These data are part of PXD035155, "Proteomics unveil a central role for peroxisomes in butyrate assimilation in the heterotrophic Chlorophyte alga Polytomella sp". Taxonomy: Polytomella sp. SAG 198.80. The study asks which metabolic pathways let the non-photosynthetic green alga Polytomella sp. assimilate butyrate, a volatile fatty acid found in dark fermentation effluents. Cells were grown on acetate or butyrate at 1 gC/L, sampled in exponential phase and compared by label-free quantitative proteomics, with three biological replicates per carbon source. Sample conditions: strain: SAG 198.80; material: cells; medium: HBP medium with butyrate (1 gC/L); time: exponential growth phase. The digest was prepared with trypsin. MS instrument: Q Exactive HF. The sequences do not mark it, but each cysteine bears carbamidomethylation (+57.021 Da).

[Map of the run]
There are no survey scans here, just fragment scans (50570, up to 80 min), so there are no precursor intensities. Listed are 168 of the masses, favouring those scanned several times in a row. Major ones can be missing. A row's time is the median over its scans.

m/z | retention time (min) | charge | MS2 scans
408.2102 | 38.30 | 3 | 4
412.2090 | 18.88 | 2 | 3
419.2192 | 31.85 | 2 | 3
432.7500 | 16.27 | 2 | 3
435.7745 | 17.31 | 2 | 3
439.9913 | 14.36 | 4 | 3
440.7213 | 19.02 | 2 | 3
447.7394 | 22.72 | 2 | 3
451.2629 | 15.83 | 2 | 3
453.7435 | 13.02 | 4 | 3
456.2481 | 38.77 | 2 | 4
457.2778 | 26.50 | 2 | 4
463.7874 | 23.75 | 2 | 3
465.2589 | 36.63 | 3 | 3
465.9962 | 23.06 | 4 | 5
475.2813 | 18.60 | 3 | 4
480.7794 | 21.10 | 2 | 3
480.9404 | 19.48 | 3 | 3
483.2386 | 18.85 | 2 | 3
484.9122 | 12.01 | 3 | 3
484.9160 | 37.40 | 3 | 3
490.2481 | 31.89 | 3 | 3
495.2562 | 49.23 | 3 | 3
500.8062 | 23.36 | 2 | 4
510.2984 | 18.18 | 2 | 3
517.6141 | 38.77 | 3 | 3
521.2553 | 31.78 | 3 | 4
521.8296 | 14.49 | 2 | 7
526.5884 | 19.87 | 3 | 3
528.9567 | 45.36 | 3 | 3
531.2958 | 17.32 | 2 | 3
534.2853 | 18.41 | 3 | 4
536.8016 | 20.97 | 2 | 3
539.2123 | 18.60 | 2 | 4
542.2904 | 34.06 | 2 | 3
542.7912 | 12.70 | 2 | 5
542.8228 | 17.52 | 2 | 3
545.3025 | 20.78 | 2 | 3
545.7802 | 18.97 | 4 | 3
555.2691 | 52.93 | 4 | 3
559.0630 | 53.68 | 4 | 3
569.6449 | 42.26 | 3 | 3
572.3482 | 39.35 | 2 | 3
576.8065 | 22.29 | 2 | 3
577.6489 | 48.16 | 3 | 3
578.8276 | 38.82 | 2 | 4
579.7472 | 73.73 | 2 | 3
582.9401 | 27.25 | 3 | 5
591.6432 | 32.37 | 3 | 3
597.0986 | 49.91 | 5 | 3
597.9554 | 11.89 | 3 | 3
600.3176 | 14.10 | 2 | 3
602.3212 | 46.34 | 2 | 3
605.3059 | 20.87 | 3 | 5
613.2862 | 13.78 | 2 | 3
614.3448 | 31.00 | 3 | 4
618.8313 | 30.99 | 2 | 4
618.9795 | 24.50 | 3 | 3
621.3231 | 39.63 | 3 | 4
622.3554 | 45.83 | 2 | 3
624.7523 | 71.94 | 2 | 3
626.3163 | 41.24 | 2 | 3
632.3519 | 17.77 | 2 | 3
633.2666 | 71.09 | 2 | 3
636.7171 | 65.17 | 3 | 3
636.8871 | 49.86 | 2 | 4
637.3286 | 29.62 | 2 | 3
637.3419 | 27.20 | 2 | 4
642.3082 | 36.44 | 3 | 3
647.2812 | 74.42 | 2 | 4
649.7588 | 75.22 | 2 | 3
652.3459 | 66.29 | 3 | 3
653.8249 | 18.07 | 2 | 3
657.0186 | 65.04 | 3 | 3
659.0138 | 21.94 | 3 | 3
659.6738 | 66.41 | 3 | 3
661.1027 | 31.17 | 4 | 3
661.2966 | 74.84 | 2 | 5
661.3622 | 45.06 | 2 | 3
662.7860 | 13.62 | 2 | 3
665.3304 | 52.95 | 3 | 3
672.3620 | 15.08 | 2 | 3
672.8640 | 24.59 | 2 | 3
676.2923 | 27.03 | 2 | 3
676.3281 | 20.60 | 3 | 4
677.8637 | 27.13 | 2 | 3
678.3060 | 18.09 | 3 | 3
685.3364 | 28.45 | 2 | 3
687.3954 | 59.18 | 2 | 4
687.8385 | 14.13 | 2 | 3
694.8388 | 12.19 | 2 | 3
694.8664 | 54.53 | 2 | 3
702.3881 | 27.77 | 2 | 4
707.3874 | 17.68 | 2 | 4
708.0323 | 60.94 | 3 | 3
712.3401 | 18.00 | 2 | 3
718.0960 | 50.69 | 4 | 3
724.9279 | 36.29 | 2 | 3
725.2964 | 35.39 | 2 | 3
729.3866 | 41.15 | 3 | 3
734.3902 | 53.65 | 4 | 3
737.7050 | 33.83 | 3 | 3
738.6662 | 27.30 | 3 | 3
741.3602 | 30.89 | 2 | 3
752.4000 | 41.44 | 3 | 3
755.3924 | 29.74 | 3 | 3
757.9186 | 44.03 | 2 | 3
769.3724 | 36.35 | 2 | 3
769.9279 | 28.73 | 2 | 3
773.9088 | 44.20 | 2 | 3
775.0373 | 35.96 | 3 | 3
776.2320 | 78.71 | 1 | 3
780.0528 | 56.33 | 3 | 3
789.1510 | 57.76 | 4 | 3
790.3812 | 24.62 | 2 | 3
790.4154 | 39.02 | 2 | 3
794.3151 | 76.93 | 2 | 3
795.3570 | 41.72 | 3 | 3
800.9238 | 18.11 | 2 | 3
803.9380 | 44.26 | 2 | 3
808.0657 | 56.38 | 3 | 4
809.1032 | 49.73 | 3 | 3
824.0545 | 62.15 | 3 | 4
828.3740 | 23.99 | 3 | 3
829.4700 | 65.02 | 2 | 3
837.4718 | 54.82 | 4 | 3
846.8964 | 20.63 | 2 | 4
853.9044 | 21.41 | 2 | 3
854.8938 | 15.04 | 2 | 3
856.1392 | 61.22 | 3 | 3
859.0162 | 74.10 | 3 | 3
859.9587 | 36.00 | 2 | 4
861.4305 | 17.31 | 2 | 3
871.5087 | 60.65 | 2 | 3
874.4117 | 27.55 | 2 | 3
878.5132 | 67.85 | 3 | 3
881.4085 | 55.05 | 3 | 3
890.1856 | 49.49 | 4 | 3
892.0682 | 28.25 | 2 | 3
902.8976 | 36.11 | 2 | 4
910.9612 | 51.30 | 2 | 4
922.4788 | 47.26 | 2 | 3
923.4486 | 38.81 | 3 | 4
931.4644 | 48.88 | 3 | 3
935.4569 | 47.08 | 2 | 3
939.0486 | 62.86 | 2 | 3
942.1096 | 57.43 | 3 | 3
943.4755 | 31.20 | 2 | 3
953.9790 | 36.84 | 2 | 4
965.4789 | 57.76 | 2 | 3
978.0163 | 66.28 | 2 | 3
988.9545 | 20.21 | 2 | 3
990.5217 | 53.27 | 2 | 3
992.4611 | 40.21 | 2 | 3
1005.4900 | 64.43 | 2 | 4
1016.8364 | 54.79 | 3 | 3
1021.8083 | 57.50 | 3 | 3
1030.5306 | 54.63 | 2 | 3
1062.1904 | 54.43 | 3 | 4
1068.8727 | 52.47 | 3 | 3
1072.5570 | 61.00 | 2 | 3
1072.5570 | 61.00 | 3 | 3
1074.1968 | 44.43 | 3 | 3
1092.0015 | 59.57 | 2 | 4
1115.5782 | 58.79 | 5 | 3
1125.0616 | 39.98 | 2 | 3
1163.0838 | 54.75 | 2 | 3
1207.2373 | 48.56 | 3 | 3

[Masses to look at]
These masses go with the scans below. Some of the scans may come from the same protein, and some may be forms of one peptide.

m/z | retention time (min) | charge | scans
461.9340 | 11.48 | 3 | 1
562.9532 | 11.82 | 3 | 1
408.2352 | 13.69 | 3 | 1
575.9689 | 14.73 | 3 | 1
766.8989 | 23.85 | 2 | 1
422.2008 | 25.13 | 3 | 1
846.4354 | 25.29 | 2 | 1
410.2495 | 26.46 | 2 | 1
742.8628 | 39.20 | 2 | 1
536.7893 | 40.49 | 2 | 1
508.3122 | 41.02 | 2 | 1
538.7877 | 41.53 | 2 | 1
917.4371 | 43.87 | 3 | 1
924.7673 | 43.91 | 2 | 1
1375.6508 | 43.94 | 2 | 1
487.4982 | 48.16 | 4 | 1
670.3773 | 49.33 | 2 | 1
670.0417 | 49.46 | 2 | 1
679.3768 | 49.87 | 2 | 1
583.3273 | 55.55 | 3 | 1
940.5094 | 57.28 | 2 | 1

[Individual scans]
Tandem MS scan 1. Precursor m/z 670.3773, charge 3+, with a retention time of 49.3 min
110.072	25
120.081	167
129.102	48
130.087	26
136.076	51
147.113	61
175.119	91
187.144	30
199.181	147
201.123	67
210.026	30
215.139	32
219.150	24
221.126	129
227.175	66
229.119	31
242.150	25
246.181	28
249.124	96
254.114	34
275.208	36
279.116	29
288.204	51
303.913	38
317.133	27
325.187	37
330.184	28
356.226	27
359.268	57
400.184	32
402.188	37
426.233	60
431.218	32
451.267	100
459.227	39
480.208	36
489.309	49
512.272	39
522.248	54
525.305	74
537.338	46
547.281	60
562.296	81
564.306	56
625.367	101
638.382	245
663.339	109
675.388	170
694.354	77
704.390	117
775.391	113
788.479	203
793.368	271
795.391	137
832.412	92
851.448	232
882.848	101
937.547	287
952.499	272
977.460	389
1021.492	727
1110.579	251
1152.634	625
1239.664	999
Explained peaks: [(147.113, "y1"), (275.208, "y2"), (704.390, "y6"), (851.448, "y7"), (952.499, "y8"), (512.272, "y9++"), (1110.579, "y10"), (426.233, "b4"), (525.305, "b5"), (638.382, "b6"), (129.102, "y1-H2O"), (130.087, "y1-NH3"), (547.281, "y10-NH3++"), (325.187, "int PVQ"), (537.338, "int PVQVL"), (120.081, "immonium F")]
Best match: TPVQVLLFSATFNDTVKK with an M+1 precursor, 98%
From: RNA helicase (PPAR00522_LOCUS22734, A0A7S0YU80, Polytomella parva)

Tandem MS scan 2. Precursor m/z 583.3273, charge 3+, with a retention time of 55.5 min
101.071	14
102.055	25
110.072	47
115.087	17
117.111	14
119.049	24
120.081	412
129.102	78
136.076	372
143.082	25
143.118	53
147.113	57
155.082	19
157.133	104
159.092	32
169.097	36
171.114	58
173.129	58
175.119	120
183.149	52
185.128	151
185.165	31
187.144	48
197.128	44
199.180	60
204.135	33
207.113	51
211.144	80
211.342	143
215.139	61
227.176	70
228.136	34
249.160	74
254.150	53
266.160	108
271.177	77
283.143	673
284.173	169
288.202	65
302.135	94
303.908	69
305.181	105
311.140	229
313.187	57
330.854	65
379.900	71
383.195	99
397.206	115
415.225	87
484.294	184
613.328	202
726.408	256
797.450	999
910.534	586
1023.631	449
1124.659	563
Explained peaks: [(147.113, "y1"), (284.173, "y2"), (484.294, "y4"), (613.328, "y5"), (726.408, "y6"), (797.450, "y7"), (910.534, "y8"), (1023.631, "y9"), (1124.659, "y10"), (311.140, "b2"), (129.102, "y1-H2O"), (266.160, "y2-H2O"), (283.143, "a2"), (157.133, "int IA-CO"), (185.128, "int IA"), (187.144, "int TL-CO"), (197.128, "int TL-H2O"), (199.180, "int LL-CO"), (215.139, "int TL"), (227.176, "int LL"), (302.135, "int AET"), (102.055, "immonium E"), (110.072, "immonium H"), (120.081, "immonium F"), (136.076, "immonium Y")]
Best match: FYIAETLLAIESIHK, 99%
From: non-specific serine/threonine protein kinase (PPAR00522_LOCUS4975, A0A7S0UTA4, Polytomella parva)

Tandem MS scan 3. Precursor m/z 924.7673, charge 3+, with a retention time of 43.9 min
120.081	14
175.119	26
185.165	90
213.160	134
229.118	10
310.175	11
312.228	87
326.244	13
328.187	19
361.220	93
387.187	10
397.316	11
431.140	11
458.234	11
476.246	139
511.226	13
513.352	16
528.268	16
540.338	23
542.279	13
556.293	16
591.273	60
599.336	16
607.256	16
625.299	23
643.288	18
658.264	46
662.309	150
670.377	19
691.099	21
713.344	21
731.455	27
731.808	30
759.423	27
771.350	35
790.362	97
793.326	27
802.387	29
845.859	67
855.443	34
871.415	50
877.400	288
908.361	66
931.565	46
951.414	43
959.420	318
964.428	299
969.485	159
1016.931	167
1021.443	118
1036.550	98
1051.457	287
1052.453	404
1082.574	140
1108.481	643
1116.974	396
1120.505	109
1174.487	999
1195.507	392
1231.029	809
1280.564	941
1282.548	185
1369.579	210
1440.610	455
Explained peaks: [(175.119, "y1"), (361.220, "y3"), (476.246, "y4"), (591.273, "y5"), (662.309, "y6"), (790.362, "y7"), (877.400, "y8"), (964.428, "y9"), (1051.457, "y10"), (1108.481, "y11"), (1195.507, "y12"), (1282.548, "y13"), (1369.579, "y14"), (1440.610, "y15"), (845.859, "y17++"), (959.420, "y19++"), (1016.931, "y20++"), (1052.453, "y21++"), (1116.974, "y22++"), (1174.487, "y23++"), (1231.029, "y24++"), (1280.564, "y25++"), (213.160, "b2"), (312.228, "b3"), (540.338, "b5"), (855.443, "b8"), (969.485, "b9"), (1082.574, "b10"), (458.234, "y4-H2O"), (185.165, "a2"), (229.118, "int LD"), (326.244, "int IVL"), (328.187, "int VLD"), (431.140, "int DEAD")]
Best match: VIVLDEADNILDASSSGSSSQADDSVR with a sodium ion in place of a proton (+21.982 Da) (unlocalised), 90%
From: RNA helicase (PPAR00522_LOCUS22734, A0A7S0YU80, Polytomella parva)

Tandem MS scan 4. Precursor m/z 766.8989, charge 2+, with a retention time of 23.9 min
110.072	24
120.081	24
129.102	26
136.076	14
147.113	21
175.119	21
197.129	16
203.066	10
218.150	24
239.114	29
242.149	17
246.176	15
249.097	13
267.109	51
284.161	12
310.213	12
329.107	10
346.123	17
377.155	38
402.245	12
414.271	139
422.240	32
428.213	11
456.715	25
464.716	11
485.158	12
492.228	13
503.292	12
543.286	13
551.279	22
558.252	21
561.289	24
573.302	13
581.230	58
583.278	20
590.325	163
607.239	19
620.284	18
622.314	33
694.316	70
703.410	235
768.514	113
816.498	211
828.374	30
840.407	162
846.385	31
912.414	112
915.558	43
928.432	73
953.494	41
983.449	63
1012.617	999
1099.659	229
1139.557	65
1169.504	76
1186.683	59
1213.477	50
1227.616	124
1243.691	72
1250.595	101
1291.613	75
Explained peaks: [(175.119, "y1"), (402.245, "y3"), (503.292, "y4"), (590.325, "y5"), (703.410, "y6"), (816.498, "y7"), (915.558, "y8"), (1012.617, "y9"), (1099.659, "y10"), (1186.683, "y11"), (1243.691, "y12"), (203.066, "b2"), (573.302, "y5-NH3"), (329.107, "b4-H2O"), (197.129, "int PV"), (284.161, "int SPV"), (310.213, "int PVI")]
Best match: SDSGSSPVIISTINR, 99%
From: Ubiquinone biosynthesis O-methyltransferase, mitochondrial (COQ3, A0A7S0V4E2, Polytomella parva)
Likely also present: HEQGEIFAAEGFAK/2 at m/z 767.37, with y1 147.113, y2 218.150, b2 267.109, y4 422.240, y5 551.279, b5 581.230, b6 694.316, b8 912.414

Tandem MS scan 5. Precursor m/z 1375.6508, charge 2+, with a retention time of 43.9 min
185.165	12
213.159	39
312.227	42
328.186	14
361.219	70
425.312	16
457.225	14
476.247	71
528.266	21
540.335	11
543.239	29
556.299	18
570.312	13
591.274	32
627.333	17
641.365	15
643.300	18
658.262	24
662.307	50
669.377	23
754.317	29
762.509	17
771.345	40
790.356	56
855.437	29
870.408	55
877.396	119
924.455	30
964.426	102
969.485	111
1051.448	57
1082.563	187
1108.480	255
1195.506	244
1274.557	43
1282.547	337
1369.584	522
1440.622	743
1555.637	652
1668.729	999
Against scan 3, this peptide measures about 21.99 Da lighter. Shared peaks include that scan's y8, y9, y10, y11, y12, y13, y14 and y15.
Explained peaks: [(361.219, "y3"), (476.247, "y4"), (591.274, "y5"), (662.307, "y6"), (790.356, "y7"), (877.396, "y8"), (964.426, "y9"), (1051.448, "y10"), (1108.480, "y11"), (1195.506, "y12"), (1282.547, "y13"), (1369.584, "y14"), (1440.622, "y15"), (1555.637, "y16"), (1668.729, "y17"), (213.159, "b2"), (312.227, "b3"), (425.312, "b4"), (540.335, "b5"), (669.377, "b6"), (855.437, "b8"), (969.485, "b9"), (1082.563, "b10"), (185.165, "a2"), (328.186, "int VLD"), (457.225, "int VLDE")]
Best match: VIVLDEADNILDASSSGSSSQADDSVR, 99%
From: RNA helicase (PPAR00522_LOCUS22734, A0A7S0YU80, Polytomella parva)

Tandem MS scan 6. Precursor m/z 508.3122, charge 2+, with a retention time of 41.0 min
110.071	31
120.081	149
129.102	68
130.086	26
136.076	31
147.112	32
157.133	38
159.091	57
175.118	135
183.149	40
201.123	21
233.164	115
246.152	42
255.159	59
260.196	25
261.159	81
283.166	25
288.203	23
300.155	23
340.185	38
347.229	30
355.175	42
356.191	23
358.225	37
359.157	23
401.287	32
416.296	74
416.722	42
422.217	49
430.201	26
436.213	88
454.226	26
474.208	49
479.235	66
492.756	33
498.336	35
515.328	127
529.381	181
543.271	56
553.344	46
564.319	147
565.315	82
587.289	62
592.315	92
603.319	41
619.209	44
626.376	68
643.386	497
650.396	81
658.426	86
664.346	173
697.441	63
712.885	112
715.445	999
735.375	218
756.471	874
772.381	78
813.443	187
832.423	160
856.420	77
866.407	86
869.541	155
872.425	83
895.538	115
Explained peaks: no assignments
Best match: no peptide assigned

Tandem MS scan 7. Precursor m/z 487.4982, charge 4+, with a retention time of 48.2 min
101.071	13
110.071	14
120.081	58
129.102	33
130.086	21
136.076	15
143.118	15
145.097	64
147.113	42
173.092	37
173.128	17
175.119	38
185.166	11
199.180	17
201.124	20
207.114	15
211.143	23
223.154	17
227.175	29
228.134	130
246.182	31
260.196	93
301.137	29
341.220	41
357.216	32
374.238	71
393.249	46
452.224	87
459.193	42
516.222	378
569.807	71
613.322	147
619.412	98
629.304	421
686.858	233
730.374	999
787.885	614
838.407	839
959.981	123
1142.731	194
Explained peaks: [(175.119, "y1"), (569.807, "y8++"), (613.322, "y9++"), (686.858, "y10++"), (730.374, "y11++"), (787.885, "y12++"), (838.407, "y13++"), (173.092, "b2"), (145.097, "a2"), (173.128, "int VT-CO"), (201.124, "int VT"), (459.193, "int SFSH"), (110.071, "immonium H"), (120.081, "immonium F")]
Best match: TAVTDSFSHLWEELRR, 99%
From: DUF1664 domain-containing protein (PPAR00522_LOCUS17073, A0A7S0YRK8, Polytomella parva)

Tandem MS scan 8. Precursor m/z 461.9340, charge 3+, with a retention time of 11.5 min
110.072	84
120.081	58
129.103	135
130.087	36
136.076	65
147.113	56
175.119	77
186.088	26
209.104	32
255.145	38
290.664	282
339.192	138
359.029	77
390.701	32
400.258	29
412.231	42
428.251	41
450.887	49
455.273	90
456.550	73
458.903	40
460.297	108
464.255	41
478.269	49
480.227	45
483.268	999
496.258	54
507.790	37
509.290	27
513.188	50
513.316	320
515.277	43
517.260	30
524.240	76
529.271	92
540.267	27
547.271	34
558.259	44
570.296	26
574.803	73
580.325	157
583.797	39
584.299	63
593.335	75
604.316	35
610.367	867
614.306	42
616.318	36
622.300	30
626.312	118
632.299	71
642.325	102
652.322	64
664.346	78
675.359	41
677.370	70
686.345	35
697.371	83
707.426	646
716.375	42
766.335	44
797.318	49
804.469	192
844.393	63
Explained peaks: [(175.119, "y1"), (513.316, "y4"), (610.367, "y5"), (707.426, "y6"), (804.469, "y7"), (412.231, "b4"), (483.268, "b5"), (580.325, "b6"), (290.664, "b6++"), (677.370, "b7"), (339.192, "b7++"), (593.335, "y5-NH3"), (478.269, "y9-NH3++"), (455.273, "a5")]
Best match: ASRPAPPPPPIQR, 99%
From: Uncharacterized protein (PPAR00522_LOCUS11487, A0A7S0UXZ6, Polytomella parva)

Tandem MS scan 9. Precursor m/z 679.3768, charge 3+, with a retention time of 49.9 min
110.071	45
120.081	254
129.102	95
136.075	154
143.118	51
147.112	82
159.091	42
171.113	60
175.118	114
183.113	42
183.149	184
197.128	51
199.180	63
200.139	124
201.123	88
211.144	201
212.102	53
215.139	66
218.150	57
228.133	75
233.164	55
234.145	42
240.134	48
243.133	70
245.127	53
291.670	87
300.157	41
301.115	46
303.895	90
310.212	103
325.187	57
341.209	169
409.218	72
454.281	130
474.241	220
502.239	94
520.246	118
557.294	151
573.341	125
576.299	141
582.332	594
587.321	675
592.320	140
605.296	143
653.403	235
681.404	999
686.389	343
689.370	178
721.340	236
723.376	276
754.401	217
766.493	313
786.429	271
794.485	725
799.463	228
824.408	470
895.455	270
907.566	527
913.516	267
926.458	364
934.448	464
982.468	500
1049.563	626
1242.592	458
Explained peaks: [(147.112, "y1"), (576.299, "y5"), (723.376, "y6"), (824.408, "y7"), (895.455, "y8"), (982.468, "y9"), (454.281, "b4"), (582.332, "b5"), (291.670, "b5++"), (681.404, "b6"), (341.209, "b6++"), (794.485, "b7"), (907.566, "b8"), (129.102, "y1-H2O"), (653.403, "a6"), (766.493, "a7"), (325.187, "int PVQ"), (120.081, "immonium F")]
Best match: RTPVQVLLFSATFNDTVK, 99%
From: RNA helicase (PPAR00522_LOCUS22734, A0A7S0YU80, Polytomella parva)

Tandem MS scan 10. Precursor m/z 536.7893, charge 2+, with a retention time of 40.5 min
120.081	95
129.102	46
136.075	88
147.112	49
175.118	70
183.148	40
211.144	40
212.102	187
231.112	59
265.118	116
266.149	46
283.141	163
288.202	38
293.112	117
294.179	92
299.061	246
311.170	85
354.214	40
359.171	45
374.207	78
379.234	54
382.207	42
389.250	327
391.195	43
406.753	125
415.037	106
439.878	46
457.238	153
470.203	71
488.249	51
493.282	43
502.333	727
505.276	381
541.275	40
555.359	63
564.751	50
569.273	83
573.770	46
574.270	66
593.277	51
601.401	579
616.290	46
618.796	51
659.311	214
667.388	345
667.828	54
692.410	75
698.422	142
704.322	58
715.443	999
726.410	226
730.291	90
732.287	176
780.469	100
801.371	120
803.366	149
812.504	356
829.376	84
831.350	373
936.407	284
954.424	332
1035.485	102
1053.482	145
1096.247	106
Explained peaks: [(147.112, "y1"), (294.179, "y2"), (457.238, "y3"), (667.388, "y5"), (780.469, "y6"), (293.112, "b2"), (129.102, "y1-H2O"), (265.118, "a2"), (120.081, "immonium F"), (136.075, "immonium Y")]
Best match: YEIPIYFK, 65%; alternatively none of these, 35%
From: Uncharacterized protein (PPAR00522_LOCUS11487, A0A7S0UXZ6, Polytomella parva), if the peptide is right

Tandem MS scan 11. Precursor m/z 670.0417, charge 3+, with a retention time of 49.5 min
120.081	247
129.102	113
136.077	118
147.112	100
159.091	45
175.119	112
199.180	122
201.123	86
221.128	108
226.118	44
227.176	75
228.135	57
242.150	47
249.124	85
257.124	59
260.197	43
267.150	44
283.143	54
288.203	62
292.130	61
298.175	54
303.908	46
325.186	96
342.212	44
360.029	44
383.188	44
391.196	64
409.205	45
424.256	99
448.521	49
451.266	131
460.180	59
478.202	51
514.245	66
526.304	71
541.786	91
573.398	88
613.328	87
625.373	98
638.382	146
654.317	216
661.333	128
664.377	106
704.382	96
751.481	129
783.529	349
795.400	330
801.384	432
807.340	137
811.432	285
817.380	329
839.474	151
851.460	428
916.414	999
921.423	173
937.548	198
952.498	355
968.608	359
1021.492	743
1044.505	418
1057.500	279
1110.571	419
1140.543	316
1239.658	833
Explained peaks: [(147.112, "y1"), (704.382, "y6"), (851.460, "y7"), (952.498, "y8"), (1110.571, "y10"), (298.175, "b3"), (638.382, "b6"), (751.481, "b7"), (129.102, "y1-H2O"), (1239.658, "y11-H2O"), (409.205, "b4-NH3"), (664.377, "parent-NH3+++"), (325.186, "int PVQ"), (120.081, "immonium F")]
Best match: TPVQVLLFSATFNDTVKK, 90%
From: RNA helicase (PPAR00522_LOCUS22734, A0A7S0YU80, Polytomella parva)

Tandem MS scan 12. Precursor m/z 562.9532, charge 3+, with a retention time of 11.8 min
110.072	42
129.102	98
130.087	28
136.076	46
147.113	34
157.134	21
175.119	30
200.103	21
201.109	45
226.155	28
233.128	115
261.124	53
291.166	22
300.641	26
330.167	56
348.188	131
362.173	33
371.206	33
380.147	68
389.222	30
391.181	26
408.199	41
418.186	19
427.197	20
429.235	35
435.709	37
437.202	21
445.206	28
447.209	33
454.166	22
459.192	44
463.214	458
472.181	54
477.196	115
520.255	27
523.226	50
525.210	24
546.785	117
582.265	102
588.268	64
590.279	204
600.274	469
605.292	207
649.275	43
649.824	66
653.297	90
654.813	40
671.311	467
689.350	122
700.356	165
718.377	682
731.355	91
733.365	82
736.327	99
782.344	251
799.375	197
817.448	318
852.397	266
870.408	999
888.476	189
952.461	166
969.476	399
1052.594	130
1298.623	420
Explained peaks: [(147.113, "y1"), (291.166, "y3"), (348.188, "y4"), (463.214, "y5"), (600.274, "y6"), (300.641, "y6++"), (671.311, "y7"), (799.375, "y8"), (870.408, "y9"), (435.709, "y9++"), (969.476, "y10"), (1298.623, "y13"), (649.824, "y13++"), (731.355, "y14++"), (520.255, "y15+++"), (226.155, "b2"), (389.222, "b3"), (605.292, "b5"), (718.377, "b6"), (817.448, "b7"), (888.476, "b8"), (129.102, "y1-H2O"), (130.087, "y1-NH3"), (445.206, "y5-H2O"), (582.265, "y6-H2O"), (653.297, "y7-H2O"), (782.344, "y8-NH3"), (391.181, "y8-H2O++"), (852.397, "y9-H2O"), (427.197, "y9-NH3++"), (952.461, "y10-NH3"), (371.206, "b3-H2O"), (588.268, "b5-NH3"), (733.365, "b14-H2O++"), (200.103, "int AQ"), (233.128, "int PY-CO"), (261.124, "int PY"), (330.167, "int TDL"), (362.173, "int PYT"), (380.147, "int YTD"), (408.199, "int AQAH"), (429.235, "int TDLV"), (477.196, "int PYTD"), (590.279, "int PYTDL"), (689.350, "int PYTDLV"), (110.072, "immonium H"), (136.076, "immonium Y")]
Best match: KPYTDLVAQAHN[Deamidated]GSGK, 99%
From: RNA helicase (PPAR00522_LOCUS22734, A0A7S0YU80, Polytomella parva)

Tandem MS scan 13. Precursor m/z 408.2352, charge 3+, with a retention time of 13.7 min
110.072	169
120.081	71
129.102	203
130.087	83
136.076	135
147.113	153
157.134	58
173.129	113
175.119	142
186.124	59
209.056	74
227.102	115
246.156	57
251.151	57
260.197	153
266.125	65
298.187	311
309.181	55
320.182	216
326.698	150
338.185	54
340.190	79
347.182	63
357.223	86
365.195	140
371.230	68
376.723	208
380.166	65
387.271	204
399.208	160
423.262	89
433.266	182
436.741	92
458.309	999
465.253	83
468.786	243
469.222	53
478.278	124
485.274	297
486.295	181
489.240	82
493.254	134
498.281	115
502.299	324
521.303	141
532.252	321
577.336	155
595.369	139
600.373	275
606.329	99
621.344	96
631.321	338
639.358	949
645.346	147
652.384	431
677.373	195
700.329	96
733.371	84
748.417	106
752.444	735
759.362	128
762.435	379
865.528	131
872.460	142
Explained peaks: [(147.113, "y1"), (260.197, "y2"), (502.299, "y4"), (639.358, "y5"), (320.182, "y5++"), (752.444, "y6"), (376.723, "y6++"), (865.528, "y7"), (433.266, "y7++"), (468.786, "y8++"), (129.102, "y1-H2O"), (130.087, "y1-NH3"), (371.230, "y3-NH3"), (485.274, "y4-NH3"), (365.195, "int LHN"), (380.166, "int HNQ"), (478.278, "int LLHN"), (493.254, "int LHNQ"), (110.072, "immonium H")]
Best match: NTAALLHNQLK, 99%
From: RNA helicase (PPAR00522_LOCUS22734, A0A7S0YU80, Polytomella parva)

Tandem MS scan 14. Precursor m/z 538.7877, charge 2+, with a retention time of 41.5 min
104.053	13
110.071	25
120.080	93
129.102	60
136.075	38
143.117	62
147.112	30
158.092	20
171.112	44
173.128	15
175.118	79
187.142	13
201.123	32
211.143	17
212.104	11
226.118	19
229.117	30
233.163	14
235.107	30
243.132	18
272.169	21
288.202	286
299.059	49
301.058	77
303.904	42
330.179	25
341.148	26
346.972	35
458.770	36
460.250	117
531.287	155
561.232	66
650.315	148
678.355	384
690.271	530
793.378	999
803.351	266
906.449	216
Explained peaks: [(175.118, "y1"), (288.202, "y2"), (460.250, "y4"), (531.287, "y5"), (678.355, "y6"), (793.378, "y7"), (171.112, "b2"), (158.092, "y1-NH3"), (143.117, "a2"), (201.123, "int ID-CO"), (229.117, "int ID"), (120.080, "immonium F")]
Best match: GLIDFAGDLR, 99%
From: Uncharacterized protein (PPAR00522_LOCUS11487, A0A7S0UXZ6, Polytomella parva)

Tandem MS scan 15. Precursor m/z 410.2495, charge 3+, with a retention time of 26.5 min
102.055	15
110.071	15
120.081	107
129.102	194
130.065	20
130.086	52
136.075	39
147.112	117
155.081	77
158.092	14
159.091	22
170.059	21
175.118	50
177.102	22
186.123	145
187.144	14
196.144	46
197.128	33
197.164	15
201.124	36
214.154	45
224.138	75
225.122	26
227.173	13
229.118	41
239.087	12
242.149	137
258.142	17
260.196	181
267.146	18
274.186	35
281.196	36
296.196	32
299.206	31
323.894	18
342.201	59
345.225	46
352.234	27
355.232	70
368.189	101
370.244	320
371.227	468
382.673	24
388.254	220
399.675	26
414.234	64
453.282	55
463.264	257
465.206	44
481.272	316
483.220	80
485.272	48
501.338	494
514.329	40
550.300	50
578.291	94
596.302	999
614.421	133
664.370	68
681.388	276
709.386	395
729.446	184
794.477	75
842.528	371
Explained peaks: [(147.112, "y1"), (260.196, "y2"), (388.254, "y3"), (501.338, "y4"), (614.421, "y5"), (729.446, "y6"), (842.528, "y7"), (514.329, "y9++"), (129.102, "y1-H2O"), (130.086, "y1-NH3"), (370.244, "y3-H2O"), (371.227, "y3-NH3"), (368.189, "b4-H2O"), (481.272, "b5-H2O"), (596.302, "b6-H2O"), (709.386, "b7-H2O"), (102.055, "a1"), (186.123, "int GK"), (201.124, "int LD-CO"), (214.154, "int IQ-CO"), (227.173, "int LI"), (229.118, "int LD"), (242.149, "int IQ"), (299.206, "int GKL"), (342.201, "int LDL"), (355.232, "int LIQ"), (414.234, "int GKLD")]
Best match: EAGKLDLIQLK with an M+1 precursor, 90%
From: Phosphoserine aminotransferase (PPAR00522_LOCUS22059, A0A7S0VRF6, Polytomella parva)

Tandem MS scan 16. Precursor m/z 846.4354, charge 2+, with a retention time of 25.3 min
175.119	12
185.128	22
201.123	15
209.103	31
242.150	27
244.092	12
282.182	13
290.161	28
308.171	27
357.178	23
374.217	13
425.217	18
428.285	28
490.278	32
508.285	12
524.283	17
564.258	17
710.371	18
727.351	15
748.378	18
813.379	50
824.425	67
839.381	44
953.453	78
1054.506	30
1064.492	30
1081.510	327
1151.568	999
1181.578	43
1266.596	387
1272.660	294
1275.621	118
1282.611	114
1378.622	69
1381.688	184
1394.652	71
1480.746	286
Explained peaks: [(175.119, "y1"), (425.217, "y3"), (524.283, "y4"), (824.425, "y7"), (1054.506, "y9"), (1151.568, "y10"), (1266.596, "y11"), (1394.652, "y12"), (185.128, "b2"), (242.150, "int LQ"), (244.092, "int QD"), (357.178, "int LQD")]
Best match: LALQDPTENSVVYSR, 99%
From: Uncharacterized protein (PPAR00522_LOCUS12409, A0A7S0V372, Polytomella parva)

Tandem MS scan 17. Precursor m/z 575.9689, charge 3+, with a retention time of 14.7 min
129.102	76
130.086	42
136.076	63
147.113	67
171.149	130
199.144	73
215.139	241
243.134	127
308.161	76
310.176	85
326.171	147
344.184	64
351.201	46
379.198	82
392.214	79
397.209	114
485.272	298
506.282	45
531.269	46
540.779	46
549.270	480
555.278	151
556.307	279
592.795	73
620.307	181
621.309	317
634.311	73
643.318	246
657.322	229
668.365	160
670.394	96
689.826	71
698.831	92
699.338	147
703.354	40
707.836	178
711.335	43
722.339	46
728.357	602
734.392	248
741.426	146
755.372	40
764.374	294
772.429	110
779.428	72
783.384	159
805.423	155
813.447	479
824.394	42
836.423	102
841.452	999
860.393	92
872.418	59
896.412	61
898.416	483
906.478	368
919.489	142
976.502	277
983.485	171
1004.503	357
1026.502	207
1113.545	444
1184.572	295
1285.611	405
Explained peaks: [(147.113, "y1"), (392.214, "y4"), (555.278, "y5"), (668.365, "y6"), (783.384, "y7"), (898.416, "y8"), (1026.502, "y9"), (1113.545, "y10"), (1184.572, "y11"), (592.795, "y11++"), (1285.611, "y12"), (643.318, "y12++"), (707.836, "y13++"), (764.374, "y14++"), (199.144, "b2"), (129.102, "y1-H2O"), (130.086, "y1-NH3"), (326.171, "y6-NH3++"), (634.311, "y12-H2O++"), (698.831, "y13-H2O++"), (699.338, "y13-NH3++"), (755.372, "y14-H2O++"), (171.149, "a2"), (344.184, "int IET"), (136.076, "immonium Y")]
Best match: VVIETASKDDIYSSAK, 99%
From: RNA helicase (PPAR00522_LOCUS22734, A0A7S0YU80, Polytomella parva)

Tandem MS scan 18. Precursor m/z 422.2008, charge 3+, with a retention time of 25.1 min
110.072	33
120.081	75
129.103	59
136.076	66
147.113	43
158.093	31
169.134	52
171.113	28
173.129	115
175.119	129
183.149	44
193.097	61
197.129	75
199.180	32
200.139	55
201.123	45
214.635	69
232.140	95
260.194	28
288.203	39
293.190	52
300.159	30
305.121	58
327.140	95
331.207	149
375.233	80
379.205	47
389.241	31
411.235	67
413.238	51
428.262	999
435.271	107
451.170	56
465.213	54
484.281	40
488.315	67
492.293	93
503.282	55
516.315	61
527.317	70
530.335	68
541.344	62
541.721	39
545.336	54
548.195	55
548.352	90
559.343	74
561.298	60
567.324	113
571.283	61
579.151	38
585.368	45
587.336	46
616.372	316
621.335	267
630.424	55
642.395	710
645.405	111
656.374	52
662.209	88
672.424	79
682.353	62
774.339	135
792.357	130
Explained peaks: no assignments
Best match: unassigned

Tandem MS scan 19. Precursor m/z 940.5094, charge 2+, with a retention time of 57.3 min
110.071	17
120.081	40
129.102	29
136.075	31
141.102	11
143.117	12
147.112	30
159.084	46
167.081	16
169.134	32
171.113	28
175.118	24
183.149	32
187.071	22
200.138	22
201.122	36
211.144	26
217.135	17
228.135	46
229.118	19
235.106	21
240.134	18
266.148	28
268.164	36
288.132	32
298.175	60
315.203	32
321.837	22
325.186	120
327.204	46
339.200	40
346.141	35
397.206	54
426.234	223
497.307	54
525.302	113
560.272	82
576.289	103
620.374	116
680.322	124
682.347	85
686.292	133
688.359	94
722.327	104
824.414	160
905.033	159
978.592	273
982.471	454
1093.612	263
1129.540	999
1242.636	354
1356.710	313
Relative to scan 11, this peptide measures about 128.10 Da lighter. The peaks in common include scan 11's b3 and y1. Shifted by that mass: that scan's y6 to 576.289 (y5 here), y8 to 824.414 (y7 here), y10 to 982.471 (y9 here).
Explained peaks: [(147.112, "y1"), (576.289, "y5"), (824.414, "y7"), (982.471, "y9"), (1129.540, "y10"), (1242.636, "y11"), (298.175, "b3"), (426.234, "b4"), (525.302, "b5"), (129.102, "y1-H2O"), (620.374, "b6-H2O"), (171.113, "a2"), (497.307, "a5"), (200.138, "int VQ-CO"), (201.122, "int TV"), (228.135, "int VQ"), (235.106, "int FS"), (325.186, "int PVQ"), (327.204, "int VQV"), (120.081, "immonium F")]
Best match: TPVQVLLFSATFNDTVK, 99%
From: RNA helicase (PPAR00522_LOCUS22734, A0A7S0YU80, Polytomella parva)

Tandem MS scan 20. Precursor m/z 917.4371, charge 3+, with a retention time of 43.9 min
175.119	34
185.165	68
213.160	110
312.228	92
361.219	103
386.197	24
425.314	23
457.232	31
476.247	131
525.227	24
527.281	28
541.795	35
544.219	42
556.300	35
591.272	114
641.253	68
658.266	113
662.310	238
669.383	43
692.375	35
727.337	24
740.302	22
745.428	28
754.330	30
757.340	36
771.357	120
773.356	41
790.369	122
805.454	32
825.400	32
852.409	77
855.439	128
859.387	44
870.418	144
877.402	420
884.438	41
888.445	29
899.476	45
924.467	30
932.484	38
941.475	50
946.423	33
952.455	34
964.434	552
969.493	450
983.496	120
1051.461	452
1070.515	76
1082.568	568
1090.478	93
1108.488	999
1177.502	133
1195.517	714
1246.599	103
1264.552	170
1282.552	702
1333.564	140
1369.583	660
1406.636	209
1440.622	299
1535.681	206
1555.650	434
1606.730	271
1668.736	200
The same neutral mass as scan 5, at another charge and at about the same time. Shared peaks include scan 5's y10, y11, y12, y13, y14, y15, y16 and y17.
Explained peaks: [(175.119, "y1"), (361.219, "y3"), (476.247, "y4"), (591.272, "y5"), (662.310, "y6"), (790.369, "y7"), (877.402, "y8"), (964.434, "y9"), (1051.461, "y10"), (1108.488, "y11"), (1195.517, "y12"), (1282.552, "y13"), (1369.583, "y14"), (1440.622, "y15"), (1555.650, "y16"), (1668.736, "y17"), (213.160, "b2"), (312.228, "b3"), (425.314, "b4"), (669.383, "b6"), (855.439, "b8"), (969.493, "b9"), (1082.568, "b10"), (859.387, "y8-H2O"), (946.423, "y9-H2O"), (1090.478, "y11-H2O"), (1177.502, "y12-H2O"), (1264.552, "y13-H2O"), (952.455, "b9-NH3"), (185.165, "a2"), (457.232, "int VLDE")]
Best match: VIVLDEADNILDASSSGSSSQADDSVR, 99%
From: RNA helicase (PPAR00522_LOCUS22734, A0A7S0YU80, Polytomella parva)

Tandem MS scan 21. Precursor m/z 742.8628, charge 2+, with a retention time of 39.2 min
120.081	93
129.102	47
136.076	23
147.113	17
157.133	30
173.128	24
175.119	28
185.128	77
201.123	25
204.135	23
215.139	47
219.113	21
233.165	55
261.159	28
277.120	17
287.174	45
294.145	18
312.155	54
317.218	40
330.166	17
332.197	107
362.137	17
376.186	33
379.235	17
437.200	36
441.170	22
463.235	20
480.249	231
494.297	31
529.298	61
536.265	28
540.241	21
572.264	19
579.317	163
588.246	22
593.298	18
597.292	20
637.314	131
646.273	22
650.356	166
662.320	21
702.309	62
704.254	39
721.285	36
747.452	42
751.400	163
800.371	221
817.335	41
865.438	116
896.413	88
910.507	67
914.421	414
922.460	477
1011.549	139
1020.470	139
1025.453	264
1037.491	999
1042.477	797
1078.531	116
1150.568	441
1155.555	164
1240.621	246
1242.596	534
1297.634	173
Explained peaks: [(175.119, "y1"), (437.200, "y3"), (536.265, "y4"), (637.314, "y5"), (800.371, "y6"), (914.421, "y7"), (1042.477, "y8"), (1155.555, "y9"), (1242.596, "y10"), (330.166, "b3"), (896.413, "y7-H2O"), (1025.453, "y8-NH3"), (312.155, "b3-H2O"), (215.139, "a2"), (136.076, "immonium Y")]
Best match: ELSIQNYTVMMR, 99%
From: RNA helicase (PPAR00522_LOCUS22734, A0A7S0YU80, Polytomella parva)

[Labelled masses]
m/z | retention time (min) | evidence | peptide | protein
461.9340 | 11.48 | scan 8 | ASRPAPPPPPIQR | Uncharacterized protein (A0A7S0UXZ6)
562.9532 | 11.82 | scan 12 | KPYTDLVAQAHN[Deamidated]GSGK | RNA helicase (A0A7S0YU80)
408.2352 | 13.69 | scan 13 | NTAALLHNQLK | RNA helicase (A0A7S0YU80)
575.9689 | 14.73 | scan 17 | VVIETASKDDIYSSAK | RNA helicase (A0A7S0YU80)
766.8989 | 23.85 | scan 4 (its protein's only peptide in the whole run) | SDSGSSPVIISTINR | COQ3 (rests on one peptide)
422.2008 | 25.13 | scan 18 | unassigned | -
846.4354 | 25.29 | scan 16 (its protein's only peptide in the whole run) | LALQDPTENSVVYSR | Uncharacterized protein (A0A7S0V372) (rests on one peptide)
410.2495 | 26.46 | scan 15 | EAGKLDLIQLK with an M+1 precursor | Phosphoserine aminotransferase (A0A7S0VRF6)
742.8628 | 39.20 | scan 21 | ELSIQNYTVMMR | RNA helicase (A0A7S0YU80)
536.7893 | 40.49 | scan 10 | YEIPIYFK (uncertain) | Uncharacterized protein (A0A7S0UXZ6), if the peptide is right
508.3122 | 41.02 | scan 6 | unassigned | -
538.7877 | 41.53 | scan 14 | GLIDFAGDLR | Uncharacterized protein (A0A7S0UXZ6)
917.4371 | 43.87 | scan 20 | VIVLDEADNILDASSSGSSSQADDSVR | RNA helicase (A0A7S0YU80)
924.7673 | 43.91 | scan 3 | VIVLDEADNILDASSSGSSSQADDSVR with a sodium ion in place of a proton (+21.982 Da) (unlocalised) | RNA helicase (A0A7S0YU80)
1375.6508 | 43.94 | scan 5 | VIVLDEADNILDASSSGSSSQADDSVR | RNA helicase (A0A7S0YU80)
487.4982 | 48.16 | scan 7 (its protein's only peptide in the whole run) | TAVTDSFSHLWEELRR | DUF1664 domain-containing protein (A0A7S0YRK8) (rests on one peptide)
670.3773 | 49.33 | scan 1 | TPVQVLLFSATFNDTVKK with an M+1 precursor | RNA helicase (A0A7S0YU80)
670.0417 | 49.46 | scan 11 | TPVQVLLFSATFNDTVKK | RNA helicase (A0A7S0YU80)
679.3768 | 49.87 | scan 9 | RTPVQVLLFSATFNDTVK | RNA helicase (A0A7S0YU80)
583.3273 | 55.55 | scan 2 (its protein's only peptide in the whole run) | FYIAETLLAIESIHK | non-specific serine/threonine protein kinase (A0A7S0UTA4) (rests on one peptide)
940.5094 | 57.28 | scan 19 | TPVQVLLFSATFNDTVK | RNA helicase (A0A7S0YU80)

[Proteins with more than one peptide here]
- Scans 1, 3, 5, 9, 11, 12, 13, 17, 19, 20 and 21: 8 peptides of RNA helicase (PPAR00522_LOCUS22734, A0A7S0YU80, Polytomella parva). These scans cover residues 29-44, 82-97, 126-137, 187-213, 224-242 and 305-315 of its 451 residues.
- Scans 8 and 14: 2 peptides of Uncharacterized protein (PPAR00522_LOCUS11487, A0A7S0UXZ6, Polytomella parva). These scans cover residues 90-102 and 349-358 of its 364 residues. Scan 10 may belong here too.